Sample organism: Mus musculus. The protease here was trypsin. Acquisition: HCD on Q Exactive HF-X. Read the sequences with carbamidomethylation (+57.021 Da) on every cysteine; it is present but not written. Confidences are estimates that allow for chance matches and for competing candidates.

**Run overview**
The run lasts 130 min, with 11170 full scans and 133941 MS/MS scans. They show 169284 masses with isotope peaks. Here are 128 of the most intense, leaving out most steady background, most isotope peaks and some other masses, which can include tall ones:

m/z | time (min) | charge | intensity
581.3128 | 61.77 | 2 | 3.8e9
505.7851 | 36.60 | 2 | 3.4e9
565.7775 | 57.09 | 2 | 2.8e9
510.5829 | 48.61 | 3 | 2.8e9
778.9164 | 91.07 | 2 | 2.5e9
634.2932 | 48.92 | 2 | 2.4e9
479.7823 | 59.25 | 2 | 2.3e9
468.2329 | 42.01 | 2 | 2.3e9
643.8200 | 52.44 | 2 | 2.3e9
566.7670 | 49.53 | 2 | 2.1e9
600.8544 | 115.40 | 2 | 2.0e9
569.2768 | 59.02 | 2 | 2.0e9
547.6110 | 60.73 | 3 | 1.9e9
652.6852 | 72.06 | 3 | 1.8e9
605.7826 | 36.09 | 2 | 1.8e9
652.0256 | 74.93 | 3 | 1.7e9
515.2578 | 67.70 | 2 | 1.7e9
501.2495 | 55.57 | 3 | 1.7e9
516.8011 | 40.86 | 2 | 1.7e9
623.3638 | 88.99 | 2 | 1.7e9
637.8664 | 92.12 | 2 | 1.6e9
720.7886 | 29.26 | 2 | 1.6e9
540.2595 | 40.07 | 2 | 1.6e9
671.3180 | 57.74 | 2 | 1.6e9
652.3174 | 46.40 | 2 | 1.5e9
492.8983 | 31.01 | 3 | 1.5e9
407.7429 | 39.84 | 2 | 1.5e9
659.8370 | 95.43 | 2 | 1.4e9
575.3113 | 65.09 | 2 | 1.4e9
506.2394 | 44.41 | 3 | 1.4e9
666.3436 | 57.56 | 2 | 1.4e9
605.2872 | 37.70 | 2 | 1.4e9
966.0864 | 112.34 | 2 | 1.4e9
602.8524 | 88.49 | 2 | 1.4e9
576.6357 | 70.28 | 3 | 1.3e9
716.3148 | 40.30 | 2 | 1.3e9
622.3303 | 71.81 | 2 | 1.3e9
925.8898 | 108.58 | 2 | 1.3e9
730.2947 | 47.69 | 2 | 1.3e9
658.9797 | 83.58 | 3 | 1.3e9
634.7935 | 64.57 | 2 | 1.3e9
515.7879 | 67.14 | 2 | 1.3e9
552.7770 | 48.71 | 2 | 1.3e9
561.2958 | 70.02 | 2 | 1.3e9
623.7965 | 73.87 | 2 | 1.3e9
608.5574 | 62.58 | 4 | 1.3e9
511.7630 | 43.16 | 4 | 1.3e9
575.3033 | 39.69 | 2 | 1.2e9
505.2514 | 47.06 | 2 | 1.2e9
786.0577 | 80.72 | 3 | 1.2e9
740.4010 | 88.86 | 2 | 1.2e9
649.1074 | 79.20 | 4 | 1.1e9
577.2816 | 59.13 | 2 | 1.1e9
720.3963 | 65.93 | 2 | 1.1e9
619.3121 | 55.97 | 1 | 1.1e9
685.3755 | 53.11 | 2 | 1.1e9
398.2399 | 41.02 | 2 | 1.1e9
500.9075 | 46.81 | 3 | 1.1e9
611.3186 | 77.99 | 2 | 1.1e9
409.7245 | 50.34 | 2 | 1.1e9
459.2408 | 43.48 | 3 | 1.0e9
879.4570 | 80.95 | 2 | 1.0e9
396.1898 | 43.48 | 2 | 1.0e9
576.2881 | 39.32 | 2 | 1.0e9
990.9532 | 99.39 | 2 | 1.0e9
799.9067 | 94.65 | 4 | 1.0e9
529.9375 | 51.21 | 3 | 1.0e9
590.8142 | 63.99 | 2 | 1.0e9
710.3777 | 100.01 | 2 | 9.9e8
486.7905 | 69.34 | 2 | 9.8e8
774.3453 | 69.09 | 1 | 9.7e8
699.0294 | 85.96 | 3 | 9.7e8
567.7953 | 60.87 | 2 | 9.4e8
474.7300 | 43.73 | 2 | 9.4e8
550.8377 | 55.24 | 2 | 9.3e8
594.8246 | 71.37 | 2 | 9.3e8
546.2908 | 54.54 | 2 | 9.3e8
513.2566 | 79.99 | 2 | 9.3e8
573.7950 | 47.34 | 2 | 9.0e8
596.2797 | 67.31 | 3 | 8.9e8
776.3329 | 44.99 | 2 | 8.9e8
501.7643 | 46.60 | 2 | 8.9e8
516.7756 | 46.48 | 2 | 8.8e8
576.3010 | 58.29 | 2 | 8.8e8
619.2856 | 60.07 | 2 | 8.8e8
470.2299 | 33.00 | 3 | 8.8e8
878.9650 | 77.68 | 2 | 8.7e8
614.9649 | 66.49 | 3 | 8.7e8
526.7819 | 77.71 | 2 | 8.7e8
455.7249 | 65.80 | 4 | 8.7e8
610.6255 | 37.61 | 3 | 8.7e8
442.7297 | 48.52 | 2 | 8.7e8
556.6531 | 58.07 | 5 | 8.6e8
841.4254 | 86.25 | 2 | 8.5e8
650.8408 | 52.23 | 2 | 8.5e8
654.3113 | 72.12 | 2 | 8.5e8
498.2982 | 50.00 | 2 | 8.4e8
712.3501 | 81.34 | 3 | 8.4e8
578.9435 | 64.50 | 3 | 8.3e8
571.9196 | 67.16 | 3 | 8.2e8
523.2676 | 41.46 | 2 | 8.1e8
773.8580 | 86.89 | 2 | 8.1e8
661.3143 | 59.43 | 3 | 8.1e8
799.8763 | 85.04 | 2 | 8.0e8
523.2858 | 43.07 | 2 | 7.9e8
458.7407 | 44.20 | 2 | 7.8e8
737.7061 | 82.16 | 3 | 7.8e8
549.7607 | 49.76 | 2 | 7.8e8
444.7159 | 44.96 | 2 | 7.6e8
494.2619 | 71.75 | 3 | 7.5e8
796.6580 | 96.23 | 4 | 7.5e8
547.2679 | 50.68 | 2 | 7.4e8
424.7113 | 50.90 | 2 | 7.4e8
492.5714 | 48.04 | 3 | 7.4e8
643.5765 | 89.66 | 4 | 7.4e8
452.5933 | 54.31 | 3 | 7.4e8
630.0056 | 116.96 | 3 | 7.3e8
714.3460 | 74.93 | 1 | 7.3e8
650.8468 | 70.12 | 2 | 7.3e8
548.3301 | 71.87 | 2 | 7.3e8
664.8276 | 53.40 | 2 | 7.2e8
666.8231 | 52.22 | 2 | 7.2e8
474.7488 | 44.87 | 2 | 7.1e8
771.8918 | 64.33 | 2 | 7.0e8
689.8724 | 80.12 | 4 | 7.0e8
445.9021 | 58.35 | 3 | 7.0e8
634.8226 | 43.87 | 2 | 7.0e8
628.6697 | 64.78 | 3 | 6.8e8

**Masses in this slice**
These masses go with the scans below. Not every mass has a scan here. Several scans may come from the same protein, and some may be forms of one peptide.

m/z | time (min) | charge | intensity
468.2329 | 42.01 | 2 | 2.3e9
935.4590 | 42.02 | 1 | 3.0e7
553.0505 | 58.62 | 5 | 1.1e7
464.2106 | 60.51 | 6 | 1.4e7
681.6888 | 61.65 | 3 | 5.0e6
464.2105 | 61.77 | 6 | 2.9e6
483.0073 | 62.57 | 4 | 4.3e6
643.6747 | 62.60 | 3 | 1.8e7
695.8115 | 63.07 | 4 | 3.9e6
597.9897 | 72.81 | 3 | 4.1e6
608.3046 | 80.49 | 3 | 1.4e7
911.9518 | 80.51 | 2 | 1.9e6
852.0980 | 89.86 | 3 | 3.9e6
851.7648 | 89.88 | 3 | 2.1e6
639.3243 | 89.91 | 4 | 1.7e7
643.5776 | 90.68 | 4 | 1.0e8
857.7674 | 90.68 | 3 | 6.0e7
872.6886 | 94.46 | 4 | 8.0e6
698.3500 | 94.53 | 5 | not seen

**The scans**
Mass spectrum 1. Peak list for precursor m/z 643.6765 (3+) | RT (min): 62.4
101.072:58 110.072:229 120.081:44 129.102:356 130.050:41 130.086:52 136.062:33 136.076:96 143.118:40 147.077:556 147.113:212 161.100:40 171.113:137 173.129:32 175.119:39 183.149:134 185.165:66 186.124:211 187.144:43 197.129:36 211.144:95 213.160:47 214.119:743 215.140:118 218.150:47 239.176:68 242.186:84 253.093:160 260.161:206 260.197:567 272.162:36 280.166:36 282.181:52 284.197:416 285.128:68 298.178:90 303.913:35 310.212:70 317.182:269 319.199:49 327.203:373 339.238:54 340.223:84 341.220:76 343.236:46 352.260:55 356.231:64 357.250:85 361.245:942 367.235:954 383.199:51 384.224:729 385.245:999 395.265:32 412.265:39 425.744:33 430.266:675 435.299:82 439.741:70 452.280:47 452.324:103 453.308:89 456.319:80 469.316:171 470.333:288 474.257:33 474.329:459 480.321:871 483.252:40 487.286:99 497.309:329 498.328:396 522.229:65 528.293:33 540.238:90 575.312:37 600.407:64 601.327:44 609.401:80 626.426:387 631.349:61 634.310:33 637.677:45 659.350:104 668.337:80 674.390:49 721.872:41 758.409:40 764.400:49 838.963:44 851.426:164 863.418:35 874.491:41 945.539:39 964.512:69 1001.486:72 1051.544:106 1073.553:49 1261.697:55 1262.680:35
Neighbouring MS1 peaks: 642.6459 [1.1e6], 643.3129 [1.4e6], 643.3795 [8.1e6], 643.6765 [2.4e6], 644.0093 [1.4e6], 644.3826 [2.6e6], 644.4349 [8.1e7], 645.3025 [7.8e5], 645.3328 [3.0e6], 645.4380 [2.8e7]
Fragment matches: 110.072 imm H; 129.102 y1-H2O; 130.086 y1-NH3; 136.076 imm Y; 147.113 y1; 218.150 y2; 253.093 b2; 319.199 y3; 383.199 b7++; 439.741 b8++; 474.257 b9-H2O++; 483.252 b9++; 487.286 y5; 522.229 b5-H2O; 540.238 b5; 601.327 y6; 631.349 y12++; 637.677 prec-H2O+++; 668.337 b6; 721.872 b13++; 764.400 y7; 838.963 y16++; 851.426 y8; 964.512 y9; 1051.544 y10; 1261.697 y12
Putative IDs: {"HDSSLKPLSISYNPATAK": "very likely"}
Protein: Carbonic anhydrase 1 (Ca1, P13634)

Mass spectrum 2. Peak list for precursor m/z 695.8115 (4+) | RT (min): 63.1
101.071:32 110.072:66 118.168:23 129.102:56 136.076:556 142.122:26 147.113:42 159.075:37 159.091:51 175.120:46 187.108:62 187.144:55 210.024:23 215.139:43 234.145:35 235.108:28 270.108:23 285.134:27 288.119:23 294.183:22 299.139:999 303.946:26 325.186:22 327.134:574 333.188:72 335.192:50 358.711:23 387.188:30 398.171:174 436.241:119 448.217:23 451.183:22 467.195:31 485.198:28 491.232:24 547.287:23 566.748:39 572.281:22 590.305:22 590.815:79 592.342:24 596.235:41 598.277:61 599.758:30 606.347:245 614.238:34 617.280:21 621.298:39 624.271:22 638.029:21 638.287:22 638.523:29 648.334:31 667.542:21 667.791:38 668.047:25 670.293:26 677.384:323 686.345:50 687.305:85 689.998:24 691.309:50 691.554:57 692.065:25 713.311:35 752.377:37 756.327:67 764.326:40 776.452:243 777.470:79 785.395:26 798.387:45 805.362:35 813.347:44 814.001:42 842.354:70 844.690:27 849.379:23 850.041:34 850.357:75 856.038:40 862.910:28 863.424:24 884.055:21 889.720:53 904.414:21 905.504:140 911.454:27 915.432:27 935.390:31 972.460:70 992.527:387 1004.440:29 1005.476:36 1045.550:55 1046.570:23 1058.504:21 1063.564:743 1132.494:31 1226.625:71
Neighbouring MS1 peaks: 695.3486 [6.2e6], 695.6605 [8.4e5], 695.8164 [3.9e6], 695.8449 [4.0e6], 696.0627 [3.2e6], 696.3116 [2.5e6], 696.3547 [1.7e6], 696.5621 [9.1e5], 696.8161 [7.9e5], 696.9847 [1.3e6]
Fragment matches: 101.071 imm Q; 110.072 imm H; 159.091 imm W; 175.120 y1; 187.144 a2; 215.139 b2; 325.186 b3-H2O; 333.188 y3; 448.217 y4; 547.287 y5; 598.277 y11++; 648.334 y6; 667.542 y23++++; 667.791 y23++++ M+1; 668.047 y23++++ M+2; 670.293 b11-NH3++; 691.309 prec-H2O++++; 691.554 prec-NH3++++; 756.327 y14++; 764.326 y20+++; 785.395 y7; 813.347 y21+++; 842.354 y16++; 856.038 y22+++; 889.720 y23+++; 911.454 b7; 935.390 y17++
Putative IDs: {"LTQFHFHWGN[+0.9840]SNDHGSEHTVDGTR": "toss-up", "LTQFHFHWGNSN[+0.9840]DHGSEHTVDGTR": "long shot"}
Protein: Carbonic anhydrase 1 (Ca1, P13634), if the peptide is right

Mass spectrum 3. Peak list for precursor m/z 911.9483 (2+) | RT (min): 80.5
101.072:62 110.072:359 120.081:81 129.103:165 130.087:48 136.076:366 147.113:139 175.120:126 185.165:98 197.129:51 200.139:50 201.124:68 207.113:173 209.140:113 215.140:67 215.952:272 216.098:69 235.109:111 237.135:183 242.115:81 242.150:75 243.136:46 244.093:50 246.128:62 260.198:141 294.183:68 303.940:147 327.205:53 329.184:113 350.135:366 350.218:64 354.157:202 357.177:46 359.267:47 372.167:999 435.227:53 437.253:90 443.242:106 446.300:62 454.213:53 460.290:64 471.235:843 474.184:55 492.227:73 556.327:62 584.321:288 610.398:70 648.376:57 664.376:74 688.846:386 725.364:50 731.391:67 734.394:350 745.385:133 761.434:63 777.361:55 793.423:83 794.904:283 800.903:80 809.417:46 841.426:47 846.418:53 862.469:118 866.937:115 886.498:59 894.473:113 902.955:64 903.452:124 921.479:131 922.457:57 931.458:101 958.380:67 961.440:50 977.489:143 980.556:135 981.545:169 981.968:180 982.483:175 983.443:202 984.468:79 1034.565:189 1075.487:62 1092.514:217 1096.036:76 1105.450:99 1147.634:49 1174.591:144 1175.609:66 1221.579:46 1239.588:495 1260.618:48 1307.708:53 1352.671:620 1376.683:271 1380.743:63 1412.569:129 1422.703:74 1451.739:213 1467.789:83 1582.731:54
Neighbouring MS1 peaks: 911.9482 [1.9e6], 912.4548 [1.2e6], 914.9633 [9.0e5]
Fragment matches: 101.072 imm Q; 110.072 imm H; 120.081 imm F; 129.103 y1-H2O; 130.087 y1-NH3; 147.113 y1; 207.113 a2; 209.140 internal-HV-CO; 216.098 internal-QS; 235.109 b2; 237.135 internal-HV; 260.198 y2; 350.218 internal-HVI; 354.157 b3-H2O; 359.267 y3; 372.167 b3; 443.242 a4; 446.300 y4; 471.235 b4; 556.327 a5; 584.321 b5; 731.391 b6; 794.904 y14++; 846.418 b7; 862.469 y8; 902.955 prec-H2O++; 903.452 prec-NH3++; 961.440 b8; 977.489 y9; 1075.487 y10-NH3; 1092.514 y10; 1221.579 y11-H2O; 1239.588 y11; 1352.671 y12; 1451.739 y13
Putative IDs: {"SFHVIFDDSSNQSVLK": "near certain"}
Protein: Carbonic anhydrase 1 (Ca1, P13634)

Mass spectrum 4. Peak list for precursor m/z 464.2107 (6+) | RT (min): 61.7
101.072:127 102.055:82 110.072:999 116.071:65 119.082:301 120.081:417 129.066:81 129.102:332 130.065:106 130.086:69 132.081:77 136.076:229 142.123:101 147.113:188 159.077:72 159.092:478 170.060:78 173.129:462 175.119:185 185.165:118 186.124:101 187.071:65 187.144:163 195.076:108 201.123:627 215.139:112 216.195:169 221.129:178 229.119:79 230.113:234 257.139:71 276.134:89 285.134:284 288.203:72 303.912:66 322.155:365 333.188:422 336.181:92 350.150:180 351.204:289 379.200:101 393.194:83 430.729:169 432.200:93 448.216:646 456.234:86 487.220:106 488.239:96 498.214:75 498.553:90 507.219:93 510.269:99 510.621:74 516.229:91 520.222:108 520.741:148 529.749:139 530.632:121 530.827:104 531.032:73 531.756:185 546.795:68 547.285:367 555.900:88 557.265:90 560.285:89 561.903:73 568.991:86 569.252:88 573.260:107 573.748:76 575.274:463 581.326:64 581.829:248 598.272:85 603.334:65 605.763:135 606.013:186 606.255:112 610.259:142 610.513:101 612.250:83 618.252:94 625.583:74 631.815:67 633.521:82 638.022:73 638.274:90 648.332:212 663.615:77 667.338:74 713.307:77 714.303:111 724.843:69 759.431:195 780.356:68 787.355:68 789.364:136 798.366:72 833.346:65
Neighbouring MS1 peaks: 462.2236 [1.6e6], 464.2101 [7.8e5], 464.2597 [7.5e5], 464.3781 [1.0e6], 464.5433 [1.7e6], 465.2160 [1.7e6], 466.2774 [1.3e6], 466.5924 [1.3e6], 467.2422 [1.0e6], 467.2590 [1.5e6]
Fragment matches: 101.072 imm Q; 102.055 imm E; 110.072 imm H; 120.081 imm F; 159.092 imm W; 175.119 y1; 187.144 a2; 215.139 b2; 333.188 y3; 448.216 y4; 456.234 b7++; 520.741 y10-H2O++; 529.749 y10++; 547.285 y5; 561.903 y16+++; 598.272 y11++; 648.332 y6; 713.307 y13++; 833.346 y16-H2O++
Putative IDs: {"LTQFHFHWGNSN[+0.9840]DHGSEHTVDGTR": "likely", "LTQFHFHWGN[+0.9840]SNDHGSEHTVDGTR": "long shot", "LTQFHFHWGNSNDHGSEHTVDGTR selected as M+1": "long shot"}
Protein: Carbonic anhydrase 1 (Ca1, P13634)

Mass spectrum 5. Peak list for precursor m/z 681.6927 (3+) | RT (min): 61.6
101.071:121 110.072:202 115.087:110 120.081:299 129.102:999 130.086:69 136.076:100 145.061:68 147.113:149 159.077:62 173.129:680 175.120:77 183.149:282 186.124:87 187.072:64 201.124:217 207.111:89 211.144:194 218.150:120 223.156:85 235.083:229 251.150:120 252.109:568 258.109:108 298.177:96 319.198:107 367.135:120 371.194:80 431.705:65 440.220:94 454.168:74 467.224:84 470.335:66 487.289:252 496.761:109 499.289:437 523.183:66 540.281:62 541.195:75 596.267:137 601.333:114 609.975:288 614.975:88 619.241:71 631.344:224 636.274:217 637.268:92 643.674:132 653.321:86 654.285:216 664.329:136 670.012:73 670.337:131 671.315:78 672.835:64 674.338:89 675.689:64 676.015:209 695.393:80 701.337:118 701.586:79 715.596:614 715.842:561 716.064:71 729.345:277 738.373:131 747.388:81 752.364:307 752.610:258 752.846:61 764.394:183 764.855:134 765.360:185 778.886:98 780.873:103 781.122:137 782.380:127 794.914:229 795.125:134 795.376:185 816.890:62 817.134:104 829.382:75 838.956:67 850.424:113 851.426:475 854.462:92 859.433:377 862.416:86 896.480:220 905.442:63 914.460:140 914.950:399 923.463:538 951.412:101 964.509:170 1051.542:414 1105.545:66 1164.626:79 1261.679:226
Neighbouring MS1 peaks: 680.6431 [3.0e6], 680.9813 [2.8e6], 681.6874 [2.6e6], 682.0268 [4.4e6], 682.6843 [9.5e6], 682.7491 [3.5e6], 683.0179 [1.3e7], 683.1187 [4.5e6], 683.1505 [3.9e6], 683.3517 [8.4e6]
Against scan 1, the neutral mass is about 114.05 Da heavier. Shared peaks include scan 1's y5, y6, y7, y8, y9, y10, y12 and y12++. Shifted by that mass, divided by the ion's charge: scan 1's b2 to 367.135 (b3 here), b5 to 654.285 (b6 here), b6 to 782.380 (b7 here), b7++ to 440.220 (b8++ here), b8++ to 496.761 (b9++ here).
Fragment matches: 110.072 imm H; 129.102 y1-H2O; 130.086 y1-NH3; 136.076 imm Y; 147.113 y1; 201.124 y2-NH3; 218.150 y2; 235.083 b2-NH3; 252.109 b2; 298.177 internal-PLS; 319.198 y3; 367.135 b3; 431.705 b8-NH3++; 440.220 b8++; 454.168 b4; 487.289 y5; 496.761 b9++; 540.281 b10++; 541.195 b5; 601.333 y6; 631.344 y12++; 636.274 b6-H2O; 643.674 y18+++; 654.285 b6; 675.689 prec-H2O+++; 676.015 prec-NH3+++; 695.393 y13++; 764.394 y7; 765.360 b7-NH3; 778.886 b14++; 782.380 b7; 851.426 y8; 896.480 y17++; 964.509 y9; 1051.542 y10; 1164.626 y11; 1261.679 y12
Putative IDs: {"NHDSSLKPLSISYNPATAK": "near certain"}
Protein: Carbonic anhydrase 1 (Ca1, P13634)

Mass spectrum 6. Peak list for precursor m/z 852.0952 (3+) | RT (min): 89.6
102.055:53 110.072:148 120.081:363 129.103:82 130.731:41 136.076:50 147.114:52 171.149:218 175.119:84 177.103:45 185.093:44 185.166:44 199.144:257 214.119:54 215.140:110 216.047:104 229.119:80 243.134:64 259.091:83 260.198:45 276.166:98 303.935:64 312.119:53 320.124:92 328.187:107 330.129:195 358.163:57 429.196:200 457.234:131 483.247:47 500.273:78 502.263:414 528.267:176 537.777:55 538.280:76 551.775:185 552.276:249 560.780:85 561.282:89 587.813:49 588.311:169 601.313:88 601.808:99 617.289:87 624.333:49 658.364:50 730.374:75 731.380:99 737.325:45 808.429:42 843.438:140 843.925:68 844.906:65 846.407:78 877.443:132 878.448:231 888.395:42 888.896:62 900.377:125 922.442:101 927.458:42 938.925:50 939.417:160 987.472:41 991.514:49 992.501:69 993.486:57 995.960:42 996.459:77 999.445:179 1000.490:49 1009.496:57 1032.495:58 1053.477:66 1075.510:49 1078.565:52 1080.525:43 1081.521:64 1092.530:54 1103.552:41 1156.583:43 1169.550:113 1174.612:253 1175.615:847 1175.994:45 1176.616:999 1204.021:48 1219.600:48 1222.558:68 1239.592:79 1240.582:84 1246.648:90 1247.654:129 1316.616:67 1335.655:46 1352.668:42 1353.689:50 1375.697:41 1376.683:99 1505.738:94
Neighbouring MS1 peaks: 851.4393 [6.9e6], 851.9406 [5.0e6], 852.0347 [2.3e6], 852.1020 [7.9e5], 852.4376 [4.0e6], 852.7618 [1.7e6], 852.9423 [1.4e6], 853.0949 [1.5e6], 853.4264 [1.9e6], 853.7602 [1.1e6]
Fragment matches: no assignments
Putative IDs: no confident match

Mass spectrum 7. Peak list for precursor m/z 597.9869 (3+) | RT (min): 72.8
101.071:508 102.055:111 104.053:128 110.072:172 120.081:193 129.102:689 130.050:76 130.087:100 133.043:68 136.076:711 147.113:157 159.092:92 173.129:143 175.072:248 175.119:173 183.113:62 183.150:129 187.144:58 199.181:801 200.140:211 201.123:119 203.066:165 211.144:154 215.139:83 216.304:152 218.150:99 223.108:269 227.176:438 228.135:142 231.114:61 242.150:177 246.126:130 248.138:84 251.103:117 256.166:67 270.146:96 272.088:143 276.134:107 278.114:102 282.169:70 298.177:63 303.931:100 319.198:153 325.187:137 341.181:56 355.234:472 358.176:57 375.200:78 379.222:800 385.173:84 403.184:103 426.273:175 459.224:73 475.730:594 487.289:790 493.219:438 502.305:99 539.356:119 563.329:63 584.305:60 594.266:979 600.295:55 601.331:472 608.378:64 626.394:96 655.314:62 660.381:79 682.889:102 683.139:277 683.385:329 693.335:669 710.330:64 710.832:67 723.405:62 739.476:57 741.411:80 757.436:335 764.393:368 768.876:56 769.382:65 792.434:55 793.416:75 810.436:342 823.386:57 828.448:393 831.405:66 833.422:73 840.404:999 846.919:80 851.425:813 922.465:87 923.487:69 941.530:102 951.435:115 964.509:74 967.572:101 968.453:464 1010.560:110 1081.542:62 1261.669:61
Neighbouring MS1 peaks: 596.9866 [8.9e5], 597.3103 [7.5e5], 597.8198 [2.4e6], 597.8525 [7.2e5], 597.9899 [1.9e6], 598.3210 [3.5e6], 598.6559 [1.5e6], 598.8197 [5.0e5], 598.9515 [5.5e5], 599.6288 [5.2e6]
Against scan 1, the neutral mass is about 137.07 Da lighter. The peaks in common include that scan's y2, y3, y5, y6, y7, y8, y9 and y12.
Fragment matches: 129.102 y1-H2O; 130.087 y1-NH3; 136.076 imm Y; 147.113 y1; 175.072 a2; 200.140 y2-H2O; 201.123 y2-NH3; 203.066 b2; 218.150 y2; 270.146 internal-PAT; 272.088 b3-H2O; 298.177 internal-PLS; 319.198 y3; 341.181 internal-PATA; 385.173 b4-H2O; 403.184 b4; 426.273 internal-SLKP; 487.289 y5; 584.305 y6-NH3; 601.331 y6; 723.405 b7-H2O; 741.411 b7; 764.393 y7; 810.436 b8-H2O; 828.448 b8; 833.422 y8-H2O; 851.425 y8; 941.530 b9; 964.509 y9; 1010.560 b10-H2O; 1261.669 y12
Putative IDs: {"DSSLKPLSISYNPATAK": "near certain"}
Protein: Carbonic anhydrase 1 (Ca1, P13634)

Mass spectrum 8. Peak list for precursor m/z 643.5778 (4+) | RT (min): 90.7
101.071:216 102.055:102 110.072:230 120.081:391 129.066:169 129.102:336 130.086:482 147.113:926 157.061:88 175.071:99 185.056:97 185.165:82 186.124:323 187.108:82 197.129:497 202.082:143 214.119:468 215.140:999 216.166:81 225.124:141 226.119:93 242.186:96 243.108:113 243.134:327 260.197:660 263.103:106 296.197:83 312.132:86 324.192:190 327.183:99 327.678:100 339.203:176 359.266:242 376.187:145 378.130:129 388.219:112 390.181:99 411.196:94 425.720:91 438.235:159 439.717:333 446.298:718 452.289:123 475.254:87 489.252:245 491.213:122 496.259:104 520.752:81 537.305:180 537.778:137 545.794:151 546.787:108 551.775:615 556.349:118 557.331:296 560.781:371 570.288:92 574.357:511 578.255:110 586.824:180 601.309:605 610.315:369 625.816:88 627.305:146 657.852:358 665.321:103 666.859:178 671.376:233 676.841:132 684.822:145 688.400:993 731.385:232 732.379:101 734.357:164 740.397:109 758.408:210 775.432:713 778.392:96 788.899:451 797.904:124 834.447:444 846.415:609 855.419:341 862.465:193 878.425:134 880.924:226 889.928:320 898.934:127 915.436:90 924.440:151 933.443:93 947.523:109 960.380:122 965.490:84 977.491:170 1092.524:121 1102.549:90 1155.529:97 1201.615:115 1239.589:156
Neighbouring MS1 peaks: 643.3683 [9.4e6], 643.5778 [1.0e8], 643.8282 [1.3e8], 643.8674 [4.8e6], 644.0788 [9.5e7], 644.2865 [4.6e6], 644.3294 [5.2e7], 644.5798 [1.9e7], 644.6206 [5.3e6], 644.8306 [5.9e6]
Compared with scan 3, the neutral mass is about 748.40 Da heavier. Recurring here: scan 3's y1, y2, y3, y4, y8, y9, y10 and y11.
Fragment matches: 101.071 imm Q; 102.055 a1; 110.072 imm H; 120.081 imm F; 129.102 y1-H2O; 130.086 y1-NH3; 147.113 y1; 157.061 internal-SS-H2O; 175.071 internal-SS; 186.124 internal-VN-CO; 187.108 internal-SV; 202.082 internal-SN; 214.119 internal-VN; 215.140 a2; 225.124 b2-H2O; 242.186 y2-H2O; 243.108 internal-NQ; 243.134 b2; 260.197 y2; 263.103 internal-FD; 324.192 b3-H2O; 359.266 y3; 376.187 internal-IFD; 378.130 internal-FDD; 388.219 y7++; 438.235 b4-H2O; 446.298 y4; 475.254 internal-VIFD; 489.252 y9++; 491.213 internal-IFDD; 537.305 b5-H2O; 551.775 b10-H2O++; 556.349 y5-H2O; 557.331 y5-NH3; 560.781 b10++; 574.357 y5; 601.309 b11-H2O++; 610.315 b11++; 657.852 b12-H2O++; 666.859 b12++; 671.376 y6-NH3; 676.841 y12++; 688.400 y6; 731.385 b7-H2O; 740.397 b13++; 758.408 y7-NH3; 775.432 y7; 788.899 b14-H2O++; 797.904 b14++; 846.415 b15-H2O++; 855.419 b15++; 862.465 y8; 889.928 b16-H2O++; 898.934 b16++; 933.443 b17-H2O++; 965.490 b9-H2O; 977.491 y9; 1092.524 y10; 1102.549 b10-H2O; 1201.615 b11-H2O; 1239.589 y11
Putative IDs: {"EIVNVGHSFHVIFDDSSNQSVLK": "near certain"}
Protein: Carbonic anhydrase 1 (Ca1, P13634)

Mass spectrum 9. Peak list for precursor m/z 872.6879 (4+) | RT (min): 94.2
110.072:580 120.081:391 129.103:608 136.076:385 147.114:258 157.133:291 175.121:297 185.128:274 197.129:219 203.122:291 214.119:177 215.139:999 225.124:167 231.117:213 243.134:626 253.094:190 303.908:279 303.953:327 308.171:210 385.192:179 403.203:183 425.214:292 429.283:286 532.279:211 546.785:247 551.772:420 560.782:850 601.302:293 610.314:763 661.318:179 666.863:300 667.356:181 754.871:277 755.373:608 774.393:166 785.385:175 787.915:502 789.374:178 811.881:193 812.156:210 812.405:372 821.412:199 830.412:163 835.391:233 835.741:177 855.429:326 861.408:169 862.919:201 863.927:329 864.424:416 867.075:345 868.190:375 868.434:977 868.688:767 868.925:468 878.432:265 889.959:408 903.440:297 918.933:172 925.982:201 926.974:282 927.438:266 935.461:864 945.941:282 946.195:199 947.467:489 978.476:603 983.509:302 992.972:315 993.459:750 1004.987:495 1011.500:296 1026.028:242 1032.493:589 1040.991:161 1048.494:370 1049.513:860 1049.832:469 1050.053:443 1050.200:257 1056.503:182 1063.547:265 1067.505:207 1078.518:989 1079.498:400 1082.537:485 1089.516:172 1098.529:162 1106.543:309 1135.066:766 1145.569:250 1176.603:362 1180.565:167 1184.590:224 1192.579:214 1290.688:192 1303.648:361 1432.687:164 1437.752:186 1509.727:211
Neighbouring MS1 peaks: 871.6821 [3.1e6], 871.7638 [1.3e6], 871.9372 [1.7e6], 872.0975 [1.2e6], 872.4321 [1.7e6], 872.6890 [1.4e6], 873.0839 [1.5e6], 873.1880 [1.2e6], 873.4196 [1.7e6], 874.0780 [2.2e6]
Against scan 8, the neutral mass is about 916.44 Da heavier. The peaks in common include scan 8's b2, b10++, b11++, b12++ and b15++. Moved by the same mass, divided by the ion's charge: scan 8's y1 to 1063.547 (y10 here), y9++ to 947.467 (y18++ here), y12++ to 1135.066 (y21++ here).
Fragment matches: 110.072 imm H; 120.081 imm F; 136.076 imm Y; 157.133 internal-LA-CO; 175.121 y1; 185.128 internal-LA; 214.119 internal-VN; 215.139 a2; 225.124 b2-H2O; 243.134 b2; 425.214 y3; 532.279 y10++; 551.772 b10-H2O++; 560.782 b10++; 601.302 b11-H2O++; 610.314 b11++; 666.863 b12++; 812.156 y30++++; 812.405 y30++++ M+1; 821.412 y7; 835.741 y23+++; 855.429 b15++; 861.408 y8-NH3; 868.190 prec-H2O++++; 868.434 prec-NH3++++; 868.688 prec-NH3++++ M+1; 878.432 y8; 889.959 y17++; 935.461 y9; 947.467 y18++; 978.476 y27+++; 983.509 b9; 1004.987 y19++; 1011.500 y28+++; 1049.513 y29+++; 1063.547 y10; 1078.518 y20++; 1082.537 y30+++; 1135.066 y21++; 1184.590 y22++
Putative IDs: {"EIVNVGHSFHVIFDDSSNQSVLKGGPLADSYR": "near certain"}
Protein: Carbonic anhydrase 1 (Ca1, P13634)

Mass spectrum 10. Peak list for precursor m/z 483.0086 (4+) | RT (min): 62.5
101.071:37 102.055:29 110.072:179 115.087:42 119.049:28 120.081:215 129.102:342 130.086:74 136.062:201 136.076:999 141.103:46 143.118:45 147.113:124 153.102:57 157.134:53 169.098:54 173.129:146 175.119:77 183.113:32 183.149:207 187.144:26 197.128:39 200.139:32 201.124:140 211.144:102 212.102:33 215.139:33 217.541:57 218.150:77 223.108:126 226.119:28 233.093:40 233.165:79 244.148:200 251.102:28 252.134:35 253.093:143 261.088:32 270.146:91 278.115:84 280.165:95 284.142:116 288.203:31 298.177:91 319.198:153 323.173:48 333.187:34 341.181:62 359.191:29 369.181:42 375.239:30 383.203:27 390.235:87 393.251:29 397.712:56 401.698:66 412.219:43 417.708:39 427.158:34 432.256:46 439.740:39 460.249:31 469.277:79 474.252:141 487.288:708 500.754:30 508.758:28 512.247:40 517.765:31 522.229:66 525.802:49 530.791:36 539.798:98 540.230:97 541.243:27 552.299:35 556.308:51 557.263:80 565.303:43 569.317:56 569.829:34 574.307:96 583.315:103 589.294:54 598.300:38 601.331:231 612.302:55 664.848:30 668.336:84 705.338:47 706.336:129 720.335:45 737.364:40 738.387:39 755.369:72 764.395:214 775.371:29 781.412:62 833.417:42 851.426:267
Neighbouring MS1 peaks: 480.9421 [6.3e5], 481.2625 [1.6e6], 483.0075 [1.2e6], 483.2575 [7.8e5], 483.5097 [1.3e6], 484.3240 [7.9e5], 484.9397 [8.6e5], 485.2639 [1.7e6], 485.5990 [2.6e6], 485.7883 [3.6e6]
The same neutral mass as scan 1, at another charge and at about the same time. The peaks in common include scan 1's b8++, y1, y2, y3, y5, y6, y7 and y8.
Fragment matches: 110.072 imm H; 129.102 y1-H2O; 130.086 y1-NH3; 136.076 imm Y; 141.103 internal-PA-CO; 147.113 y1; 169.098 internal-PA; 183.149 internal-PL-CO; 200.139 y2-H2O; 201.124 y2-NH3; 211.144 internal-PL; 212.102 internal-NP; 218.150 y2; 223.108 internal-SY-CO; 233.093 internal-SY-H2O; 244.148 y5++; 251.102 internal-SY; 252.134 internal-PAT-H2O; 253.093 b2; 270.146 internal-PAT; 278.115 internal-YN; 280.165 internal-PLS-H2O; 298.177 internal-PLS; 319.198 y3; 341.181 internal-PATA; 383.203 b7++; 390.235 y4; 417.708 y8-NH3++; 427.158 b4; 439.740 b8++; 469.277 y5-H2O; 474.252 b9-H2O++; 487.288 y5; 517.765 y10-NH3++; 522.229 b5-H2O; 530.791 b10-H2O++; 539.798 b10++; 574.307 b11-H2O++; 583.315 b11++; 601.331 y6; 664.848 b12++; 668.336 b6; 764.395 y7; 833.417 y8-H2O; 851.426 y8
Putative IDs: {"HDSSLKPLSISYNPATAK": "near certain"}
Protein: Carbonic anhydrase 1 (Ca1, P13634)

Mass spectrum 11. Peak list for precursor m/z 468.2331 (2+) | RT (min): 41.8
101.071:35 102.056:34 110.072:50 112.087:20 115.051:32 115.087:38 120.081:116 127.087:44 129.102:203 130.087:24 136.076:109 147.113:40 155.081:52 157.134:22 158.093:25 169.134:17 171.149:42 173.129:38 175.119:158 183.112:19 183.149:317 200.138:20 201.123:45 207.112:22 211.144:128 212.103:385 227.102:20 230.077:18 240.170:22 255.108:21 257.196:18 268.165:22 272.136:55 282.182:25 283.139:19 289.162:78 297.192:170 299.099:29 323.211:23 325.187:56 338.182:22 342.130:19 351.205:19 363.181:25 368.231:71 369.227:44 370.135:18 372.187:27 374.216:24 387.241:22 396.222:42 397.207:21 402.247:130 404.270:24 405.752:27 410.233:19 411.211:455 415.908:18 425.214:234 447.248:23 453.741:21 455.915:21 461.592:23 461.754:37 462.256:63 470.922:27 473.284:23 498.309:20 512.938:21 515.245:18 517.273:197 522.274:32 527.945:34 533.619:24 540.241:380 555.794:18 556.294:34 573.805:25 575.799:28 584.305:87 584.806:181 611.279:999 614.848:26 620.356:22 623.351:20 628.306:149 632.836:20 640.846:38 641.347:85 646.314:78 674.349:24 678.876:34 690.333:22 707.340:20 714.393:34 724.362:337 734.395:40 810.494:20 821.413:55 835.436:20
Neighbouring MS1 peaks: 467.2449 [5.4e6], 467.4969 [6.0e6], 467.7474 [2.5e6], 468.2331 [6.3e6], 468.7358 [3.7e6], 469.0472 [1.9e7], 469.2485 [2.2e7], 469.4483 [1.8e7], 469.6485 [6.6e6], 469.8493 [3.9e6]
Compared with scan 9, the neutral mass is about 2552.27 Da lighter. Shared peaks include that scan's y1, y3 and y7.
Fragment matches: 112.087 imm R-NH3; 115.051 b2; 127.087 internal-GP-CO; 136.076 imm Y; 155.081 internal-GP; 158.093 y1-NH3; 175.119 y1; 183.149 internal-PL-CO; 211.144 internal-PL; 212.103 b3; 268.165 internal-GPL; 282.182 internal-PLA; 297.192 a4; 325.187 b4; 338.182 y2; 368.231 a5; 396.222 b5; 397.207 internal-PLAD; 411.211 y7++; 425.214 y3; 540.241 y4; 611.279 y5; 707.340 y6-NH3; 724.362 y6; 821.413 y7
Putative IDs: {"GGPLADSYR": "near certain"}
Protein: Carbonic anhydrase 1 (Ca1, P13634)

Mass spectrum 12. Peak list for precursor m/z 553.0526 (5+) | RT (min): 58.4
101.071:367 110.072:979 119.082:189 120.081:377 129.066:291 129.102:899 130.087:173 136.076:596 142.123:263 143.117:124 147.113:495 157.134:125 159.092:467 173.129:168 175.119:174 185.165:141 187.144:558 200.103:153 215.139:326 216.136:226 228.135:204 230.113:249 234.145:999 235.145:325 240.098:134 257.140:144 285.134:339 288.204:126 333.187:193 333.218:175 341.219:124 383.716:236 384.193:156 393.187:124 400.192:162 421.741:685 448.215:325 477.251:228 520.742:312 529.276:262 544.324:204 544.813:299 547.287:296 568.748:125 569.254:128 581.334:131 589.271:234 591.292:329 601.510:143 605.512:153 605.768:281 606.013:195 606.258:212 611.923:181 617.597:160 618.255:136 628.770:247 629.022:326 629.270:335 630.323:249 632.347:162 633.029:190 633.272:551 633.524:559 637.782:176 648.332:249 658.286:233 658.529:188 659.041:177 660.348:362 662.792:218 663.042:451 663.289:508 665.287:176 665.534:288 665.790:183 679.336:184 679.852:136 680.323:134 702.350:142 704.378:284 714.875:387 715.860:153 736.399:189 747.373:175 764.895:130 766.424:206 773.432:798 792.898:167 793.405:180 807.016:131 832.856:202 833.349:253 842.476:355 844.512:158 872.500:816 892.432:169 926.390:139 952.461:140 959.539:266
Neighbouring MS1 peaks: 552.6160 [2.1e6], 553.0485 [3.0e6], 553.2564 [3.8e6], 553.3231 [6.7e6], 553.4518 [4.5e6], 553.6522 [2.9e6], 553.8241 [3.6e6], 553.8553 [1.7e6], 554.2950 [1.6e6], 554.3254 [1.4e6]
Fragment matches: 101.071 imm Q; 110.072 imm H; 120.081 imm F; 159.092 imm W; 175.119 y1; 187.144 a2; 215.139 b2; 333.187 y3; 384.193 y7++; 393.187 y11+++; 448.215 y4; 520.742 y10++; 529.276 y5-H2O; 547.287 y5; 589.271 y11++; 617.597 y17+++; 630.323 y6; 637.782 y12-H2O++; 663.289 y18+++; 807.016 y21+++; 832.856 y16++
Putative IDs: {"LTQFHFHWGNSNDHGSEHT[-18.0106]VDGTR": "likely", "LTQFHFHWGNSNDHGSE[-18.0106]HTVDGTR": "long shot", "LTQFHFHWGNSNDHGS[-18.0106]EHTVDGTR": "long shot"}
Protein: Carbonic anhydrase 1 (Ca1, P13634), if the peptide is right

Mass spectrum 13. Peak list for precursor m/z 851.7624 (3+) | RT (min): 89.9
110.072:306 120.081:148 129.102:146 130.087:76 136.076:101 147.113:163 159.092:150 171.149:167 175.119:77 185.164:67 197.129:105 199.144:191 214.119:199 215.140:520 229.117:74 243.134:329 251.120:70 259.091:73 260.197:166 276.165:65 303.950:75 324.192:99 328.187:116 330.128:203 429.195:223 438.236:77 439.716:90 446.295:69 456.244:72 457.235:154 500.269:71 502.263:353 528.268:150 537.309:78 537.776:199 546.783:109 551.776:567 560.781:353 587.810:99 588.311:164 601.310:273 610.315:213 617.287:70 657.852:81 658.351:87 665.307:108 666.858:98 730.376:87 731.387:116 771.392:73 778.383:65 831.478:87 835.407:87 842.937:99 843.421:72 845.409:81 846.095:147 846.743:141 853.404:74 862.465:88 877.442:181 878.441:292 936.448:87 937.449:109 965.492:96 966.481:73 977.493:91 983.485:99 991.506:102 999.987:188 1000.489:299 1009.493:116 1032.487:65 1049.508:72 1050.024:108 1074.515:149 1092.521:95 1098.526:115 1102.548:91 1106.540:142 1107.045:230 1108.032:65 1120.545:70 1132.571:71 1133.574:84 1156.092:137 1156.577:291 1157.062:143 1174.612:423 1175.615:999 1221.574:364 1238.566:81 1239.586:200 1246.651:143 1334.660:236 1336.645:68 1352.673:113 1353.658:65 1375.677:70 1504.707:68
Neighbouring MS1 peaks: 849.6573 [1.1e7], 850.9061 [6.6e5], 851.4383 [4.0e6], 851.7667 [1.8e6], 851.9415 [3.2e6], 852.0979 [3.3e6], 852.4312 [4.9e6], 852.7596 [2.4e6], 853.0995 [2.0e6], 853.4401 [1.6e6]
Against scan 8, the neutral mass is about 18.02 Da lighter. The peaks in common include that scan's b10++, b11++, b12++, y1, y2, y4, y8 and y9. Shifted by that mass: that scan's y10 to 1074.515, y11 to 1221.574.
Fragment matches: 110.072 imm H; 120.081 imm F; 129.102 y1-H2O; 130.087 y1-NH3; 147.113 y1; 215.140 a2; 243.134 b2; 260.197 y2; 324.192 b3-H2O; 438.236 b4-H2O; 446.295 y4; 456.244 b4; 537.309 b5-H2O; 551.776 b10-H2O++; 560.781 b10++; 601.310 b11-H2O++; 610.315 b11++; 657.852 b12-H2O++; 658.351 b12-NH3++; 666.858 b12++; 731.387 b7-H2O; 846.095 prec-NH3+++; 862.465 y8; 965.492 b9-H2O; 966.481 b9-NH3; 977.493 y9; 983.485 b9; 999.987 y18++; 1000.489 y18++ M+1; 1049.508 y19++; 1074.515 y10; 1102.548 b10-H2O; 1106.540 y20++; 1107.045 y20++ M+1; 1120.545 b10; 1156.092 y21++; 1221.574 y11; 1334.660 y12
Putative IDs: {"EIVNVGHSFHVIFD[-18.0106]DSSNQSVLK": "likely"}
Protein: Carbonic anhydrase 1 (Ca1, P13634), if the peptide is right

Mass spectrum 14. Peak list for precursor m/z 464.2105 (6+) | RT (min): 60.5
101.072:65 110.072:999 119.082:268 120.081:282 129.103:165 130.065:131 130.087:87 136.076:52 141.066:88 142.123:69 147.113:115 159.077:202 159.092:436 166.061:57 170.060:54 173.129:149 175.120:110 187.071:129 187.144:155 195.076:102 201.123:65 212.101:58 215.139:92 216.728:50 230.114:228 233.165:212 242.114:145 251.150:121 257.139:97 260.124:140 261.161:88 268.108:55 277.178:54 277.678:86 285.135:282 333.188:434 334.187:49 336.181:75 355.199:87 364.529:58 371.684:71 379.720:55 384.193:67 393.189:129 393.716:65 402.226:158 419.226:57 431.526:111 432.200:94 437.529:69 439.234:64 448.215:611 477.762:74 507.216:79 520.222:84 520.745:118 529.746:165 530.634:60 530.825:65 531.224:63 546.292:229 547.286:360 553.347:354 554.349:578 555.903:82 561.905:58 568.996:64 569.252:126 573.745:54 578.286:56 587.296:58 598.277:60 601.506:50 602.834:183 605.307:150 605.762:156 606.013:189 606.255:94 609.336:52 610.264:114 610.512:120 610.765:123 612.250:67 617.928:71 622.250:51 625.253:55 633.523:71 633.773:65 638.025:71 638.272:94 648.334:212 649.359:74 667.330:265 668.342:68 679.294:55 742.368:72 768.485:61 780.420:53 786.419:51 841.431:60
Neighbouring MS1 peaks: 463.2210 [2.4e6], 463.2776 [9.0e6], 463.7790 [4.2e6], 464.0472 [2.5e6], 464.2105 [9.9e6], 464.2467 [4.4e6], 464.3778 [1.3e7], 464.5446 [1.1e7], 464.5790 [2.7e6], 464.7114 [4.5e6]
Fragment matches: 101.072 imm Q; 110.072 imm H; 120.081 imm F; 159.092 imm W; 175.120 y1; 187.144 a2; 215.139 b2; 333.188 y3; 384.193 y7-H2O++; 432.200 internal-FHF; 437.529 y12+++; 448.215 y4; 520.745 y10-H2O++; 529.746 y10++; 547.286 y5; 561.905 y16+++; 598.277 y11++; 648.334 y6
Putative IDs: {"LTQFHFHWGNSN[+0.9840]DHGSEHTVDGTR": "long shot", "LTQFHFHWGN[+0.9840]SNDHGSEHTVDGTR": "long shot", "LTQFHFHWGNSNDHGSEHTVDGTR selected as M+1": "long shot"}
Protein: Carbonic anhydrase 1 (Ca1, P13634), if the peptide is right

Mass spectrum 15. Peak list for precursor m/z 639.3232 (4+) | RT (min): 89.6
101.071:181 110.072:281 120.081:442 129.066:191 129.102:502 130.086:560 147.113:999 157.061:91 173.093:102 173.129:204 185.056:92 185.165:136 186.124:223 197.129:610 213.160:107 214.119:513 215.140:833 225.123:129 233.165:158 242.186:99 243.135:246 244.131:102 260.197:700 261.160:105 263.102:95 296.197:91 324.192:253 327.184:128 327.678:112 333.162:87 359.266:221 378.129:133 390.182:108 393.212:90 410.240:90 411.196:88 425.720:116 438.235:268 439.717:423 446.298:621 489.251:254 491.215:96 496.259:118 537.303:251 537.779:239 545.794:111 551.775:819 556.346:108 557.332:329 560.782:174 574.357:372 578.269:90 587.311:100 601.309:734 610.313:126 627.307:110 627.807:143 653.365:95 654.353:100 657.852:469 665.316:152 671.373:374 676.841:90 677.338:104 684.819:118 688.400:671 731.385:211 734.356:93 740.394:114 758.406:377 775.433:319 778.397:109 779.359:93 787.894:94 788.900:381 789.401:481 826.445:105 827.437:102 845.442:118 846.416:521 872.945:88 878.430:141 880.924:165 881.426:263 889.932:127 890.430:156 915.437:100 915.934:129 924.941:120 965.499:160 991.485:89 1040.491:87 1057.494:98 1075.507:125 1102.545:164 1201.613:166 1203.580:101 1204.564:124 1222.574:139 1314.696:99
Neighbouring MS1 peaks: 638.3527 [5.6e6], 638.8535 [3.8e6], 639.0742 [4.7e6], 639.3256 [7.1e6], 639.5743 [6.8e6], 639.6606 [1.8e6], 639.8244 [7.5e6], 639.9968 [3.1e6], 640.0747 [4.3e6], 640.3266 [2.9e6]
Fragment matches: no assignments
Putative IDs: no confident match

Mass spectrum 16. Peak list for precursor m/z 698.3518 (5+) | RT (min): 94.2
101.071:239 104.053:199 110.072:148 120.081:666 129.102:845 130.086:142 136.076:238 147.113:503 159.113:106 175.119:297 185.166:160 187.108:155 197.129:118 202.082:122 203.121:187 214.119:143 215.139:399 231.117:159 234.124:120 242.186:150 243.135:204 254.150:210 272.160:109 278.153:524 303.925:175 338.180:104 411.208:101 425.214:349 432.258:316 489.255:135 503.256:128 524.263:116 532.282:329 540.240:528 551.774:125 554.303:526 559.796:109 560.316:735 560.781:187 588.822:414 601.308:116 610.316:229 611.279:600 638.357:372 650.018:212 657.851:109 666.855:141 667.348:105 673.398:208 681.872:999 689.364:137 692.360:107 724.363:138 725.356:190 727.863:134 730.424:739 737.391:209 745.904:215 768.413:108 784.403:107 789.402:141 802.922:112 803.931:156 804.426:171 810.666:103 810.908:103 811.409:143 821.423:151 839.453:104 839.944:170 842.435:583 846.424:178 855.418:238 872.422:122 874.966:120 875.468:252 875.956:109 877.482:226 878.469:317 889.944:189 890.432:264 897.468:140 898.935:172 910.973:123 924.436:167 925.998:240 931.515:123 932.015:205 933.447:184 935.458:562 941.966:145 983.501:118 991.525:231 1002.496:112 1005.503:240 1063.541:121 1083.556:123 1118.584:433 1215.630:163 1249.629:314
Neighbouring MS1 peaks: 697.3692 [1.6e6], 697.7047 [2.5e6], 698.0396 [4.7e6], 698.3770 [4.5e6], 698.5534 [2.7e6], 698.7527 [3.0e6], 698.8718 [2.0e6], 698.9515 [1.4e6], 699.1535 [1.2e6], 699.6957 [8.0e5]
The same neutral mass as scan 9, at another charge and at about the same time. The peaks in common include that scan's b15++, y1, y3, y7, y9, y10, y10++ and y17++.
Fragment matches: 101.071 imm Q; 110.072 imm H; 120.081 imm F; 136.076 imm Y; 159.113 internal-SV-CO; 175.119 y1; 187.108 internal-SV; 202.082 internal-SN; 214.119 internal-VN; 215.139 a2; 242.186 internal-LK; 243.135 b2; 338.180 y2; 411.208 y7++; 425.214 y3; 532.282 y10++; 540.240 y4; 551.774 b10-H2O++; 560.781 b10++; 588.822 y11++; 601.308 b11-H2O++; 610.316 b11++; 611.279 y5; 638.357 y12++; 657.851 b12-H2O++; 666.855 b12++; 681.872 y13++; 724.363 y6; 737.391 y14-NH3++; 745.904 y14++; 789.402 b14-NH3++; 802.922 y15++; 821.423 y7; 855.418 b15++; 889.944 y17++; 890.432 b16-NH3++; 898.935 b16++; 933.447 b17-H2O++; 935.458 y9; 983.501 b9; 1063.541 y10
Putative IDs: {"EIVNVGHSFHVIFDDSSNQSVLKGGPLADSYR": "near certain"}
Protein: Carbonic anhydrase 1 (Ca1, P13634)

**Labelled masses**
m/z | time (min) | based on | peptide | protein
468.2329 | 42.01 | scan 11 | GGPLADSYR | Ca1
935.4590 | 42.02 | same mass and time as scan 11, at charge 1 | GGPLADSYR | Ca1
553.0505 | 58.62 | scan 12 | LTQFHFHWGNSNDHGSEHT[-18.0106]VDGTR (uncertain) | Ca1, if the peptide is right
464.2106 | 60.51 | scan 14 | LTQFHFHWGNSN[+0.9840]DHGSEHTVDGTR (only a guess) | Ca1, if the peptide is right
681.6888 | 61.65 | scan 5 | NHDSSLKPLSISYNPATAK | Ca1
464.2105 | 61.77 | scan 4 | LTQFHFHWGNSN[+0.9840]DHGSEHTVDGTR (modification uncertain) | Ca1
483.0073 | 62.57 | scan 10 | HDSSLKPLSISYNPATAK | Ca1
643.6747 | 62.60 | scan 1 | HDSSLKPLSISYNPATAK | Ca1
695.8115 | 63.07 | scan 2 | LTQFHFHWGN[+0.9840]SNDHGSEHTVDGTR (uncertain) | Ca1, if the peptide is right
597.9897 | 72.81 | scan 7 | DSSLKPLSISYNPATAK | Ca1
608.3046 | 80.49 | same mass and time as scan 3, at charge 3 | SFHVIFDDSSNQSVLK | Ca1
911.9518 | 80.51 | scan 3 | SFHVIFDDSSNQSVLK | Ca1
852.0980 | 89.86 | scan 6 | no label | -
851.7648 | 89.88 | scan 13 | EIVNVGHSFHVIFD[-18.0106]DSSNQSVLK (uncertain) | Ca1, if the peptide is right
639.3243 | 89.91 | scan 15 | no label | -
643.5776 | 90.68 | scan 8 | EIVNVGHSFHVIFDDSSNQSVLK | Ca1
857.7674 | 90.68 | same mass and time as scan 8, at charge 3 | EIVNVGHSFHVIFDDSSNQSVLK | Ca1
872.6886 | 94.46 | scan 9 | EIVNVGHSFHVIFDDSSNQSVLKGGPLADSYR | Ca1
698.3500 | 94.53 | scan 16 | EIVNVGHSFHVIFDDSSNQSVLKGGPLADSYR | Ca1

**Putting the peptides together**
- Scans 1, 3, 4, 5, 7, 8, 9, 10, 11 and 16: 8 peptides of Carbonic anhydrase 1 (Ca1, P13634). These scans cover residues 40-114 of its 261 residues. Scans 2, 12, 13 and 14 may belong here too.